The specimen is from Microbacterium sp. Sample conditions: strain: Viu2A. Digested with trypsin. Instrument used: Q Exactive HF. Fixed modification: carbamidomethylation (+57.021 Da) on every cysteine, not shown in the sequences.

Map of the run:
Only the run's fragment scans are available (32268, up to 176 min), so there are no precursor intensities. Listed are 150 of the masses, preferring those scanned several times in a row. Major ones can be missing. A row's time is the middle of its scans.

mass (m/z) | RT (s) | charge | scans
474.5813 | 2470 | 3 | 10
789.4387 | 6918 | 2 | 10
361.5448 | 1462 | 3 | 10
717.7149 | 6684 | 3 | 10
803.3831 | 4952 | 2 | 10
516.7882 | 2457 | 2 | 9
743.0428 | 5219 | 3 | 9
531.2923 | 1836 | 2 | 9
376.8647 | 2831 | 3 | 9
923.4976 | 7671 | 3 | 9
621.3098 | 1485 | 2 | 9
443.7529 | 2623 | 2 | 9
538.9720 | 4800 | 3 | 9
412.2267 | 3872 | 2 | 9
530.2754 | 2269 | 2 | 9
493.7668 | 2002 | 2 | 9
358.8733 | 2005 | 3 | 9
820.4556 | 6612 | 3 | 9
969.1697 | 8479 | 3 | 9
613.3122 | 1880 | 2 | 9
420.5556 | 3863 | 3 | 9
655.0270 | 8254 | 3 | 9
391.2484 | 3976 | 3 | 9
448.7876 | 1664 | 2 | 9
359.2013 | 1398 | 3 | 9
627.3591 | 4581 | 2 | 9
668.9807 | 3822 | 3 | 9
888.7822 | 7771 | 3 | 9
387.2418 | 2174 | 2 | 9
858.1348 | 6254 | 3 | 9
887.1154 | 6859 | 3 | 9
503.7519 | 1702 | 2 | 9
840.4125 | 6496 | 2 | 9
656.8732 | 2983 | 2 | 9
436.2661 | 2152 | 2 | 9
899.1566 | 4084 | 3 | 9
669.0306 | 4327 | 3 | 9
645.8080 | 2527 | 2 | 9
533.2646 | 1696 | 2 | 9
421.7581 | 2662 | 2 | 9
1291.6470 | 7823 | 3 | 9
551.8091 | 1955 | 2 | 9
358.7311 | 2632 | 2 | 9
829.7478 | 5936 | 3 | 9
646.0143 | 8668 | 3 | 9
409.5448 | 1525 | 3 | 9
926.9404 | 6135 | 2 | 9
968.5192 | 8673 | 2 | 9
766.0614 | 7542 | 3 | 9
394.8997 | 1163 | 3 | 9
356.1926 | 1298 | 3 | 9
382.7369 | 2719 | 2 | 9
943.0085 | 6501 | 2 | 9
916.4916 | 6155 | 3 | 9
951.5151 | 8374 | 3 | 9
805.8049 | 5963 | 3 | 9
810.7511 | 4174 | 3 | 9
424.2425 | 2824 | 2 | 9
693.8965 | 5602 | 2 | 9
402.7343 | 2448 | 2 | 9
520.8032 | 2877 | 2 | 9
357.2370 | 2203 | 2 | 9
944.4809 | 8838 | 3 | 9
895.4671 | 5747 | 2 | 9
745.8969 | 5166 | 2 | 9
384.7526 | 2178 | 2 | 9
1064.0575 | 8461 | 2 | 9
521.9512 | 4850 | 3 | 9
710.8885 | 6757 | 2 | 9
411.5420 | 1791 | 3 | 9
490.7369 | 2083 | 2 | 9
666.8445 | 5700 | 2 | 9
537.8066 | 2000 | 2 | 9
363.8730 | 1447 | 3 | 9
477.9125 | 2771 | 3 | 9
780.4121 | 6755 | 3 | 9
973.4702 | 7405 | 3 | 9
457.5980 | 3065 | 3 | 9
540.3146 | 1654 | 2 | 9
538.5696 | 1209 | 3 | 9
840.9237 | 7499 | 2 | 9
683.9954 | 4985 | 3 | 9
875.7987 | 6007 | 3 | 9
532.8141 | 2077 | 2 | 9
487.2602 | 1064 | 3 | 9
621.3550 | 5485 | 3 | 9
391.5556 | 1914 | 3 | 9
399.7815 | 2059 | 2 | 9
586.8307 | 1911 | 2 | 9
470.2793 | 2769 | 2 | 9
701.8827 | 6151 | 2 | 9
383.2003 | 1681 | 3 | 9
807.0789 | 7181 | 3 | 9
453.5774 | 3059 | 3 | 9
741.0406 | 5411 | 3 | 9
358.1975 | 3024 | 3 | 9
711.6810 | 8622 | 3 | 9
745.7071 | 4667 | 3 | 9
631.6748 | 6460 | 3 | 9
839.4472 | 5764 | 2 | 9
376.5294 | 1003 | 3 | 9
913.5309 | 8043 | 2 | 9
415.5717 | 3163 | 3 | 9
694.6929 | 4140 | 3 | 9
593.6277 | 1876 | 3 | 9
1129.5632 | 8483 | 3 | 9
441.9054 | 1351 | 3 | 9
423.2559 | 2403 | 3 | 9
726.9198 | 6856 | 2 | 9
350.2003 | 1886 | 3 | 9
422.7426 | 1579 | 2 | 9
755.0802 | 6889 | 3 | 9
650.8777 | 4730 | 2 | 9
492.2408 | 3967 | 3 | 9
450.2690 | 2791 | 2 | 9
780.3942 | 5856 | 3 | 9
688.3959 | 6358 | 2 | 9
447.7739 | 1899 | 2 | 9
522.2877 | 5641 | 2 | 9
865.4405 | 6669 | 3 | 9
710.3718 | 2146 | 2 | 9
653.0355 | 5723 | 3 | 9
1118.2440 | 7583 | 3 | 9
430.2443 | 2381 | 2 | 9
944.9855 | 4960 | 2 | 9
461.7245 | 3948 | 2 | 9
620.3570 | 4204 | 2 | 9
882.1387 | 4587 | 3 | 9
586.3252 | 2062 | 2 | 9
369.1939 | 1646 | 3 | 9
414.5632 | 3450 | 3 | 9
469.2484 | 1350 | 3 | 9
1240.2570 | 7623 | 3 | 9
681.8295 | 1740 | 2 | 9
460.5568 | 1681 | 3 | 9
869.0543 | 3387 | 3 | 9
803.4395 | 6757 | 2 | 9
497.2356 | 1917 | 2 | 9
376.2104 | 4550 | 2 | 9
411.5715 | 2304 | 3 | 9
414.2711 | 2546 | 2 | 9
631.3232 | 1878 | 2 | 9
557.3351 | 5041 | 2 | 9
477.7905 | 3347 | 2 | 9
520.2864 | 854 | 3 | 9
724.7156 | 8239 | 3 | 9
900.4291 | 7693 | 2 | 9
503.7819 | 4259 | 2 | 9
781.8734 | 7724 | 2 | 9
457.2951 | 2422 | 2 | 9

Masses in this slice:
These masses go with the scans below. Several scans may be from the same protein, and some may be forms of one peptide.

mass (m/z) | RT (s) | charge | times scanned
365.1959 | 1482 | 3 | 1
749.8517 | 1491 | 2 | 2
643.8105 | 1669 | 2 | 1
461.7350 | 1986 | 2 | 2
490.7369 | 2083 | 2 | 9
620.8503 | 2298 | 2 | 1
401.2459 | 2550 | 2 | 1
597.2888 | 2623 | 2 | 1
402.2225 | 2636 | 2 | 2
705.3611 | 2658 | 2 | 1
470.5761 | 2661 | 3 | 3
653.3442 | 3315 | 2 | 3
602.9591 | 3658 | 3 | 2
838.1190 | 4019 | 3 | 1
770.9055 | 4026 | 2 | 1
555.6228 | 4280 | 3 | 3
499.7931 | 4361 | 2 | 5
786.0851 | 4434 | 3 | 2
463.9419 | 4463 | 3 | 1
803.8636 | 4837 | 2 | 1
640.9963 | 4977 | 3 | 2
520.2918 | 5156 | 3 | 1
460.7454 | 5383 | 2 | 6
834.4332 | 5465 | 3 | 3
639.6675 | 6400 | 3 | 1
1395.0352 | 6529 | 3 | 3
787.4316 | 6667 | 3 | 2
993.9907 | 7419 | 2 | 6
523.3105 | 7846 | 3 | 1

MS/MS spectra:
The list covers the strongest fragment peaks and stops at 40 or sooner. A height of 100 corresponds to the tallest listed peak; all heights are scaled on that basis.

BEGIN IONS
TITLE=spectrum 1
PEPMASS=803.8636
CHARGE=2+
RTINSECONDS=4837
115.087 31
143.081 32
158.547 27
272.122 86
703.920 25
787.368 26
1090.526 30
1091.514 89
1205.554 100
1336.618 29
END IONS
Sequences that fit:
1. AAEMGGPADDLEAFGR (confidence 0.60)
Explained peaks:
ion	m/z
a2	115.087
b2	143.081
b3	272.122
y10	1090.526

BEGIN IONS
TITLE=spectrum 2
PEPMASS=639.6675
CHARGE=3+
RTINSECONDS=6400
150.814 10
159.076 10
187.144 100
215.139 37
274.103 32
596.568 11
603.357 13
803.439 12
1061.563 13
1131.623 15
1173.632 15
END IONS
Sequences that fit:
1. TGDALAAWAEKAEPLFAR (confidence 0.90)
Explained peaks:
ion	m/z
b2	159.076
b3	274.103
y5	603.357
y7	803.439
y10	1131.623

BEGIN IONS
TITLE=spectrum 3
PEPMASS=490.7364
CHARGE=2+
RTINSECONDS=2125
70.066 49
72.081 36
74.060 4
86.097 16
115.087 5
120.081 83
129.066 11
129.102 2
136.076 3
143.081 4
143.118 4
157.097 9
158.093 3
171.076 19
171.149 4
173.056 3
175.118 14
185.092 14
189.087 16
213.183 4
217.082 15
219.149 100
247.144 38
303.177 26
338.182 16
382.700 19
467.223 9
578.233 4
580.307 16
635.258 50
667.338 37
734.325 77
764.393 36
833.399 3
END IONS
Sequences that fit:
1. FVVGCDGAR (confidence 0.95)
Explained peaks:
ion	m/z
V immonium	72.081
F immonium	120.081
int GA	129.066
int VG-CO	129.102
int VG	157.097
y1-NH3	158.093
int DG	173.056
y1	175.118
a2	219.149
b2	247.144
y3	303.177
y5	578.233
y6	635.258
y7	734.325
y8	833.399
Another precursor seems to contribute: TDPSIEYR, charge 2, m/z 490.74; its peaks: b2 217.082, y2 338.182, y3 467.223, y4 580.307, y5 667.338, y6 764.393

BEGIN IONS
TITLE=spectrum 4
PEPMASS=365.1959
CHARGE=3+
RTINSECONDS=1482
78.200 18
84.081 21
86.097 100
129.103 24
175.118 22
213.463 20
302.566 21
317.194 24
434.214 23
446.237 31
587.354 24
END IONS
Sequences that fit:
1. GRGYLTEAAR (confidence 0.90)
Explained peaks:
ion	m/z
L/I immonium	86.097
y1	175.118
y3	317.194
b4	434.214
y4	446.237

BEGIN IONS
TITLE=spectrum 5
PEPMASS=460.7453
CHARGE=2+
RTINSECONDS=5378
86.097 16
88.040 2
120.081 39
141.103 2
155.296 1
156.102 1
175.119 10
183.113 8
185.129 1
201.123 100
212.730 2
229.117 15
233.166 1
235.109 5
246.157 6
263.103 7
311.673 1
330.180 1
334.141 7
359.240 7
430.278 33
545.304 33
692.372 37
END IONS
Sequences that fit:
1. DLFDAIAR (confidence 0.99)
Explained peaks:
ion	m/z
L/I immonium	86.097
a1	88.040
F immonium	120.081
y1	175.119
int AI	185.129
a2	201.123
b2	229.117
int FD-CO	235.109
y2	246.157
int FD	263.103
int FDA	334.141
y3	359.240
y4	430.278
y5	545.304
y6	692.372

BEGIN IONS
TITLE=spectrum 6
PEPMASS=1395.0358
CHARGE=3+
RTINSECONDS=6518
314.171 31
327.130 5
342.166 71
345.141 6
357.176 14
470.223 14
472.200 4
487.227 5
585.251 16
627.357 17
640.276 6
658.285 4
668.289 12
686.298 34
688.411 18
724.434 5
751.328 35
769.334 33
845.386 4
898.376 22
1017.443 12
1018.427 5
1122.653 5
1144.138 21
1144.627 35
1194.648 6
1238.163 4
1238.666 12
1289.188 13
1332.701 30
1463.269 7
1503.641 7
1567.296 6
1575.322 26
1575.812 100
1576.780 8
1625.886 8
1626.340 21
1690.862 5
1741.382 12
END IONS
Sequences that fit: none found

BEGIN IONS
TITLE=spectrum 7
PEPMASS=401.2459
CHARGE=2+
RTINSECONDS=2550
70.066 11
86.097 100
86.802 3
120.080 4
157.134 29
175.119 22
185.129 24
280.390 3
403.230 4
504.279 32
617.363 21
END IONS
Sequences that fit:
1. LAITVER (confidence 0.99)
Explained peaks:
ion	m/z
L/I immonium	86.097
a2	157.134
y1	175.119
b2	185.129
y3	403.230
y4	504.279
y5	617.363

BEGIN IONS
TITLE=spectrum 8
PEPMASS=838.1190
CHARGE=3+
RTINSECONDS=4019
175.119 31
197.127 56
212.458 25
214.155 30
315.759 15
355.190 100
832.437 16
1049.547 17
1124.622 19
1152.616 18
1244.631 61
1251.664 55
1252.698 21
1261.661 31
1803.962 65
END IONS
Sequences that fit:
1. QLGNLNREQVVPVIQDTYNRR (confidence 0.60)
Explained peaks:
ion	m/z
y1	175.119
int VP	197.127
a2	214.155
y5++	355.190
parent-NH3+++	832.437
a10	1124.622
b10	1152.616
y10-NH3	1244.631
b11	1251.664
y10	1261.661
b16	1803.962

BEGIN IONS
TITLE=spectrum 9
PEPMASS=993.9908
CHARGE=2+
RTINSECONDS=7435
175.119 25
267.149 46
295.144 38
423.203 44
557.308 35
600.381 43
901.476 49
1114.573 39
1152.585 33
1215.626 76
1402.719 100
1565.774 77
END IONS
Sequences that fit:
1. FFQYWTNVDADLGAALR (confidence 0.90)
Explained peaks:
ion	m/z
y1	175.119
a2	267.149
b2	295.144
b3	423.203
y6	600.381
y9	901.476
y11	1114.573
y12	1215.626

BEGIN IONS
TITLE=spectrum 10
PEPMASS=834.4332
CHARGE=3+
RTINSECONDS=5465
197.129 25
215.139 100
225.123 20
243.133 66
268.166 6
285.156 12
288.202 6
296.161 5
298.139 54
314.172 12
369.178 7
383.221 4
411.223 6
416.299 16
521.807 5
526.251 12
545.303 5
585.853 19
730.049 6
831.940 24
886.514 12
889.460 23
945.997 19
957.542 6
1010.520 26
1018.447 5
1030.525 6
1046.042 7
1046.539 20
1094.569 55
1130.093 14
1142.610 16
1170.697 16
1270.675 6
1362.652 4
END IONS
Sequences that fit:
1. ELAPAELDTFEDQRLVEELRK (confidence 0.90)
Explained peaks:
ion	m/z
a2	215.139
b2-H2O	225.123
b2	243.133
b3-H2O	296.161
int PAE	298.139
b3	314.172
int APAE	369.178
b4	411.223
y3	416.299
int PAELD	526.251
y9++	585.853
y18+++	730.049
y13++	831.940
y14++	889.460
y15++	945.997
y16++	1010.520
y17++	1046.042
y18++	1094.569
y19++	1130.093
y9	1170.697
Another precursor seems to contribute: VGQLQGQALLDGLAER, charge 2, m/z 834.46; its peaks: b3 285.156, y5 545.303, y9 957.542, y12 1270.675

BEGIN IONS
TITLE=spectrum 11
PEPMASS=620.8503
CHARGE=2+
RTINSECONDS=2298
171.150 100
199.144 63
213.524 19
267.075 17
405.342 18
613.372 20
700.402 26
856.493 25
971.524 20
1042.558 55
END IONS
Sequences that fit:
1. VVADGVSPAQVAK (confidence 0.90)
Explained peaks:
ion	m/z
a2	171.150
b2	199.144
y6	613.372
y7	700.402
y9	856.493
y10	971.524
y11	1042.558

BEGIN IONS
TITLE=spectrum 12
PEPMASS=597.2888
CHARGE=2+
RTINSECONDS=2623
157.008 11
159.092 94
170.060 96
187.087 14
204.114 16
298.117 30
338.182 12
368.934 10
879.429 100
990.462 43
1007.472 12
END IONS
Sequences that fit:
1. WQGQENIYR (confidence 0.90)
Explained peaks:
ion	m/z
W immonium	159.092
b2-NH3	298.117
y2	338.182
y7	879.429
y8-NH3	990.462
y8	1007.472

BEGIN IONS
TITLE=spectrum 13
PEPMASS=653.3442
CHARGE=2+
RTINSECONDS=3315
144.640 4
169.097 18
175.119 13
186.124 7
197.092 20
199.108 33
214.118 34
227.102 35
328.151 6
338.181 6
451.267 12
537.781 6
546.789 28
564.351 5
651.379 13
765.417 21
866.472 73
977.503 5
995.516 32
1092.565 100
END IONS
Sequences that fit:
1. VNPETNSLLYR (confidence 0.99)
Explained peaks:
ion	m/z
y1	175.119
a2	186.124
b2-NH3	197.092
int PE-CO	199.108
b2	214.118
int PE	227.102
int PET	328.151
y2	338.181
y3	451.267
y9-H2O++	537.781
y9++	546.789
y4	564.351
y5	651.379
y6	765.417
y7	866.472
y8-H2O	977.503
y8	995.516
y9	1092.565

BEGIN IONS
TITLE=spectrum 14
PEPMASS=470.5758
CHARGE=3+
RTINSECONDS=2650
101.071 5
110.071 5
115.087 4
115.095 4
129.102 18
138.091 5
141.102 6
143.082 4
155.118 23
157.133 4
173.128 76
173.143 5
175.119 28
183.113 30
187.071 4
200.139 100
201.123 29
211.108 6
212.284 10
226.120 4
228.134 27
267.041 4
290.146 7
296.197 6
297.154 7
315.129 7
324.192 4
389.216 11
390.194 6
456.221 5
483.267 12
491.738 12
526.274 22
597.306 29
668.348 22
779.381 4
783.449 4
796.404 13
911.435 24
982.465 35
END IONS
Sequences that fit:
1. NLSIADQAAHVDR (confidence 0.99)
Explained peaks:
ion	m/z
Q immonium	101.071
H immonium	110.071
int AA-CO	115.087
int AA	143.082
int LS-CO	173.128
y1	175.119
int LS-H2O	183.113
int AD	187.071
a2	200.139
int LS	201.123
b2-NH3	211.108
b2	228.134
y2	290.146
b3-H2O	297.154
int ADQ	315.129
y3	389.216
y7-NH3++	390.194
y8++	456.221
y9++	491.738
y4	526.274
y5	597.306
y6	668.348
y7-NH3	779.381
y7	796.404
y8	911.435
y9	982.465

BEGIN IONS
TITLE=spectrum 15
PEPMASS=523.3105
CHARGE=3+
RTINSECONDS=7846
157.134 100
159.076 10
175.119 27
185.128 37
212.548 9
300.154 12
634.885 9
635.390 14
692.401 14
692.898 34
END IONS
Sequences that fit:
1. ALDALDEVIALIRR (confidence 0.60)
Explained peaks:
ion	m/z
a2	157.134
y1	175.119
b2	185.128
b3	300.154
y11++	634.885
y12++	692.401

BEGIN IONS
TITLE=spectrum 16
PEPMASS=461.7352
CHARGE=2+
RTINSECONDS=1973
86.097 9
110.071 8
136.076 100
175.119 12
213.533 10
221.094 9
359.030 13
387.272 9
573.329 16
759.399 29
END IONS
Sequences that fit:
1. YGEGEIVR (confidence 0.99)
Explained peaks:
ion	m/z
L/I immonium	86.097
Y immonium	136.076
y1	175.119
b2	221.094
y3	387.272
y5	573.329
y7	759.399

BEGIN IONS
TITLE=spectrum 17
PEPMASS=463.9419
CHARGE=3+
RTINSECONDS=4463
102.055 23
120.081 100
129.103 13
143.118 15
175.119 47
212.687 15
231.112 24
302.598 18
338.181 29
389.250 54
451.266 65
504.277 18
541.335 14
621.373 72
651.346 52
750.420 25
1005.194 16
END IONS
Sequences that fit:
1. AKEVLVEGLLYR (confidence 0.99)
Explained peaks:
ion	m/z
E immonium	102.055
y1	175.119
y2	338.181
y3	451.266
b5	541.335
y5	621.373
y6	750.420

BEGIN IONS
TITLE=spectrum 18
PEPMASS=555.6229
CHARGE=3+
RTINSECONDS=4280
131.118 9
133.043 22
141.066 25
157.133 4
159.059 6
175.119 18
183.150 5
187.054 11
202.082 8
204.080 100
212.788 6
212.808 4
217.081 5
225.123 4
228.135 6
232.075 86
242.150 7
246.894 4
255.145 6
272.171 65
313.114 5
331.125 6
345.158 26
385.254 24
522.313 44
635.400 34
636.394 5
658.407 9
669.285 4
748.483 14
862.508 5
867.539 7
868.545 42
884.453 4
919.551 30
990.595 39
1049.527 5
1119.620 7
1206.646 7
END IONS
Sequences that fit:
1. CAINSEAGNILHIPR (confidence 0.99)
Explained peaks:
ion	m/z
a1	133.043
y1	175.119
int NS	202.082
a2	204.080
int SE	217.081
int IN	228.135
b2	232.075
y2-NH3	255.145
y2	272.171
int NSE-H2O	313.114
int NSE	331.125
b3	345.158
y3	385.254
y4	522.313
y5	635.400
y6	748.483
y8	919.551
y9	990.595
y10	1119.620
y11	1206.646

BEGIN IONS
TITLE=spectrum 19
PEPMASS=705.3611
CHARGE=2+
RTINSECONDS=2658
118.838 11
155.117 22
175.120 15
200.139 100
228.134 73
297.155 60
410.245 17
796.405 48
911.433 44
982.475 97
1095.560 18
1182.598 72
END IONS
Same neutral mass as scan 14, in a different charge state and at about the same time. The peaks in common include scan 14's b2, y1, y7, y8 and y9.
Sequences that fit:
1. NLSIADQAAHVDR (confidence 0.99)
Explained peaks:
ion	m/z
y1	175.120
a2	200.139
b2	228.134
b3-H2O	297.155
b4-H2O	410.245
y7	796.405
y8	911.433
y9	982.475
y10	1095.560
y11	1182.598

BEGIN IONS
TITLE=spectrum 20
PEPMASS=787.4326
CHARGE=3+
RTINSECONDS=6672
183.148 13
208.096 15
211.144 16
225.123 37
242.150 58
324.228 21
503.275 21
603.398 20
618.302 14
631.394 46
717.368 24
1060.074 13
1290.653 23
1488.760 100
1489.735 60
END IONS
Sequences that fit:
1. IQPLLIGHPTPETFVVDAWAR (confidence 0.90)
Explained peaks:
ion	m/z
int PL-CO	183.148
int PL	211.144
b2-NH3	225.123
b2	242.150
int PLL	324.228
y4	503.275
y5	618.302
int PLLIGH	631.394
y6	717.368
y19++	1060.074
y11	1290.653
y13	1488.760

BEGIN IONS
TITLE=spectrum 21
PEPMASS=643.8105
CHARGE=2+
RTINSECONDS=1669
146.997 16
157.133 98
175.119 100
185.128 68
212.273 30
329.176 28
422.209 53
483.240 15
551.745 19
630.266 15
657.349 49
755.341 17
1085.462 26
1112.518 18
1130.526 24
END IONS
Sequences that fit:
1. LAGSDADYYRR (confidence 0.99)
Explained peaks:
ion	m/z
a2	157.133
y1	175.119
b2	185.128
b4	329.176
y6++	422.209
y9++	551.745
b7	630.266
y4	657.349
y5-NH3	755.341
y9-NH3	1085.462
b10	1112.518

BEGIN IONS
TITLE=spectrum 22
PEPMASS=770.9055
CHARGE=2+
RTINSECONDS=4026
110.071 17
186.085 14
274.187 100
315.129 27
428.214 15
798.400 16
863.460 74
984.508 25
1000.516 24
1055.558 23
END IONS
Sequences that fit:
1. ANEILHPYTLDVR (confidence 0.90)
Explained peaks:
ion	m/z
H immonium	110.071
b2	186.085
y2	274.187
b3	315.129
b4	428.214
y7	863.460
y8	1000.516

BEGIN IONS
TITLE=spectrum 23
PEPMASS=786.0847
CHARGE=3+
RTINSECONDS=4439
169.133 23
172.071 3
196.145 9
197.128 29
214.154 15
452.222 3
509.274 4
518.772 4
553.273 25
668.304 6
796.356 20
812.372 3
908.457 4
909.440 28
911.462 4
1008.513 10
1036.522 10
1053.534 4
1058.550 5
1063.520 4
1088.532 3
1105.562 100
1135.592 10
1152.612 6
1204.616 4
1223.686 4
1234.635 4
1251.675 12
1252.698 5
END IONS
Sequences that fit:
1. QLGNLNREQVVPVIQDTYNR (confidence 0.90)
Explained peaks:
ion	m/z
int VP-CO	169.133
int GN	172.071
int VP	197.128
a2	214.154
y3	452.222
b5-NH3	509.274
y4	553.273
y5	668.304
y6	796.356
b8-NH3	908.457
y7	909.440
y8	1008.513
b9-NH3	1036.522
b9	1053.534
y9-NH3	1088.532
y9	1105.562
b10-NH3	1135.592
b10	1152.612
y10	1204.616
a11	1223.686
b11-NH3	1234.635
b11	1251.675

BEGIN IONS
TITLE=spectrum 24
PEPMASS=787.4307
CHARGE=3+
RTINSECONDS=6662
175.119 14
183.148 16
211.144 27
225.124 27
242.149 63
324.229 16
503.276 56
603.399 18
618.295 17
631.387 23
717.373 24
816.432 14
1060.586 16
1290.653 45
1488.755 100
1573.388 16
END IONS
Same precursor as scan 20 and at about the same time. The peaks in common include that scan's b2, y4, y5, y6, y11 and y13.
Sequences that fit:
1. IQPLLIGHPTPETFVVDAWAR (confidence 0.90)
Explained peaks:
ion	m/z
y1	175.119
int PL	211.144
b2-NH3	225.124
b2	242.149
int PLL	324.229
y4	503.276
y5	618.295
y6	717.373
y7	816.432
y11	1290.653
y13	1488.755

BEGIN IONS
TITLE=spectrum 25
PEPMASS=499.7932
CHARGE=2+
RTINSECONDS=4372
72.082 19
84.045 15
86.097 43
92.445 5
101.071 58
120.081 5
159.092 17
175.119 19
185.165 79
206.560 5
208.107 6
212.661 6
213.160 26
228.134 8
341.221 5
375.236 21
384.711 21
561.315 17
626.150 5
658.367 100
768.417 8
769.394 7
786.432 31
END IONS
Sequences that fit:
1. LVQPWSLR (confidence 0.99)
Explained peaks:
ion	m/z
V immonium	72.082
Q-NH3 immonium	84.045
L/I immonium	86.097
Q immonium	101.071
W immonium	159.092
y1	175.119
a2	185.165
b2	213.160
int VQ	228.134
b3	341.221
y3	375.236
y6-H2O++	384.711
y4	561.315
y5	658.367
y6-H2O	768.417
y6-NH3	769.394
y6	786.432

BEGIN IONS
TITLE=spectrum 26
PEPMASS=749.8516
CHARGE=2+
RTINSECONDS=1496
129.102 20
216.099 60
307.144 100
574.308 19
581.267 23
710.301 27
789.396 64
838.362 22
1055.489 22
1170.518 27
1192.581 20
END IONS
Sequences that fit:
1. SQLDHEGASGPICK (confidence 0.99)
Explained peaks:
ion	m/z
y1-H2O	129.102
b2	216.099
y2	307.144
y5	574.308
b5	581.267
b6	710.301
y8	789.396
b8	838.362
y10	1055.489
y11	1170.518
b12	1192.581

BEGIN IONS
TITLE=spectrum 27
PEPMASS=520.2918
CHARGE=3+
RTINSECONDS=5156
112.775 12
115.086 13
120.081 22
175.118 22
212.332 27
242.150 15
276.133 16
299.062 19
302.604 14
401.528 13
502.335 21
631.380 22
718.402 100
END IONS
Sequences that fit:
1. AAVFQPGAVSETLIR (confidence 0.90)
Explained peaks:
ion	m/z
a2	115.086
F immonium	120.081
y1	175.118
b3	242.150
int FQ	276.133
y4	502.335
y5	631.380
y6	718.402

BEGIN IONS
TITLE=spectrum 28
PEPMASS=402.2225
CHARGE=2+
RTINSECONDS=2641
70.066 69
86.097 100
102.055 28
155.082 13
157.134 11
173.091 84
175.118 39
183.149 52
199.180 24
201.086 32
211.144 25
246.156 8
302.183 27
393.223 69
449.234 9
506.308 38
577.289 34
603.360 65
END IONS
Sequences that fit:
1. AEPLFAR (confidence 0.99)
Explained peaks:
ion	m/z
P immonium	70.066
L/I immonium	86.097
E immonium	102.055
a2	173.091
y1	175.118
int PL-CO	183.149
b2	201.086
int PL	211.144
y2	246.156
y5++	302.183
y3	393.223
y4	506.308
y5	603.360

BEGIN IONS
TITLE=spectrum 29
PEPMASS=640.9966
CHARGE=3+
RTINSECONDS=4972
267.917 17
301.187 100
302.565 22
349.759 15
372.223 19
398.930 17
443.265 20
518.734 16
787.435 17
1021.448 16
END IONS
Sequences that fit:
1. FKIDEDCLLSASVAAPGK (confidence 0.90)
Explained peaks:
ion	m/z
y3	301.187
y4	372.223
y5	443.265
y9	787.435
b8	1021.448

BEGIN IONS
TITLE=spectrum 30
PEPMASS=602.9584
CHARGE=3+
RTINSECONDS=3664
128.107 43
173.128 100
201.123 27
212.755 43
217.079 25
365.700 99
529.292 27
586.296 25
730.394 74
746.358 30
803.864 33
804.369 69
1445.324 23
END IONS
Sequences that fit:
1. VTDGFDDVIDGSGRTPR (confidence 0.90)
Explained peaks:
ion	m/z
a2	173.128
b2	201.123
int TD	217.079
y7++	365.700
y10++	529.292
y7	730.394
y14++	746.358
y15++	803.864

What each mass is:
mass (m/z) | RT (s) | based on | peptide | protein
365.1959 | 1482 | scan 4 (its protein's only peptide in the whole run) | GRGYLTEAAR | GNAT family N-acetyltransferase (A0AAJ5SHK7) (rests on one peptide)
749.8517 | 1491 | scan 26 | SQLDHEGASGPICK | dUTPase (A0A4Y4BB40)
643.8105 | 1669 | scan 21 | LAGSDADYYRR | Catalase (A0ACD4B5A3)
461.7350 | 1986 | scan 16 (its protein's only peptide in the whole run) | YGEGEIVR | NUDIX hydrolase (A0ACD4BA02) (rests on one peptide)
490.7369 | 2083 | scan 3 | FVVGCDGAR | 3-hydroxybenzoate 4-monooxygenase (A0AAD3ZYF2)
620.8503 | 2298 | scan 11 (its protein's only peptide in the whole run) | VVADGVSPAQVAK | TM0106 family RecB-like putative nuclease (A0ACD4B821) (rests on one peptide)
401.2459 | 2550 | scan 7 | LAITVER | hemC1
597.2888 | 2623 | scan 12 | WQGQENIYR | Transglycosylase domain-containing protein (A0AAJ5V9S9)
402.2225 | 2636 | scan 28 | AEPLFAR | 3-hydroxybenzoate 4-monooxygenase (A0AAD3ZYF2)
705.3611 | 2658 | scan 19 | NLSIADQAAHVDR | guaB
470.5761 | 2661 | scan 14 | NLSIADQAAHVDR | guaB
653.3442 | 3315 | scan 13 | VNPETNSLLYR | Citrate synthase (A0AAD3ZYN8)
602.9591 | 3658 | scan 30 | VTDGFDDVIDGSGRTPR | 3-hydroxybenzoate 4-monooxygenase (A0AAD3ZYF2)
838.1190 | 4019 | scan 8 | QLGNLNREQVVPVIQDTYNRR (uncertain) | DNA helicase (A0A4Y4B0K4), if the peptide is right
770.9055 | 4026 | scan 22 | ANEILHPYTLDVR | 3-hydroxybenzoate 4-monooxygenase (A0AAD3ZYF2)
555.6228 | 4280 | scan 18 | CAINSEAGNILHIPR | 3-hydroxybenzoate 4-monooxygenase (A0AAD3ZYF2)
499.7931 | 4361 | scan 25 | LVQPWSLR | gyrA
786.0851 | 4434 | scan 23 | QLGNLNREQVVPVIQDTYNR | DNA helicase (A0A4Y4B0K4)
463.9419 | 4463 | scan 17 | AKEVLVEGLLYR | dapE
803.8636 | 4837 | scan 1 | AAEMGGPADDLEAFGR (uncertain) | Aspartate aminotransferase family protein (A0ACD4B3P0), if the peptide is right
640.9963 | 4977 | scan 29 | FKIDEDCLLSASVAAPGK | gyrA
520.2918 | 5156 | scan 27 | AAVFQPGAVSETLIR | Catalase (A0ACD4B5A3)
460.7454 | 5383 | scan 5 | DLFDAIAR | Catalase (A0ACD4B5A3)
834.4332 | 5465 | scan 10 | ELAPAELDTFEDQRLVEELRK | rpmC
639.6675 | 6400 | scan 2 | TGDALAAWAEKAEPLFAR | 3-hydroxybenzoate 4-monooxygenase (A0AAD3ZYF2)
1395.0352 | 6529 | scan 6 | unknown | -
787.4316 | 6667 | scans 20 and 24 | IQPLLIGHPTPETFVVDAWAR | DEAD/DEAH box helicase (A0ACD4B3P9)
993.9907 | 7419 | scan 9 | FFQYWTNVDADLGAALR | Catalase (A0ACD4B5A3)
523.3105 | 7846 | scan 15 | ALDALDEVIALIRR (uncertain) | gyrA, if the peptide is right

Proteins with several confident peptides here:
- Scans 2, 3, 18, 22, 28 and 30: 6 peptides of 3-hydroxybenzoate 4-monooxygenase (F6W70_14600, A0AAD3ZYF2, Microbacterium maritypicum). These scans cover residues 201-209, 247-261, 296-308, 322-338 and 499-516 of its 623 residues.
- Scans 5, 9, 21 and 27: 4 peptides of Catalase (NMQ05_17620, A0ACD4B5A3, Microbacterium maritypicum). These scans cover residues 76-90, 231-249 and 464-480 of its 483 residues.
- Scans 25 and 29: 2 peptides of DNA gyrase subunit A (gyrA, A0A4Y4B5T4, Microbacterium maritypicum). These scans cover residues 100-107 and 706-723 of its 851 residues. Scan 15 may belong here too.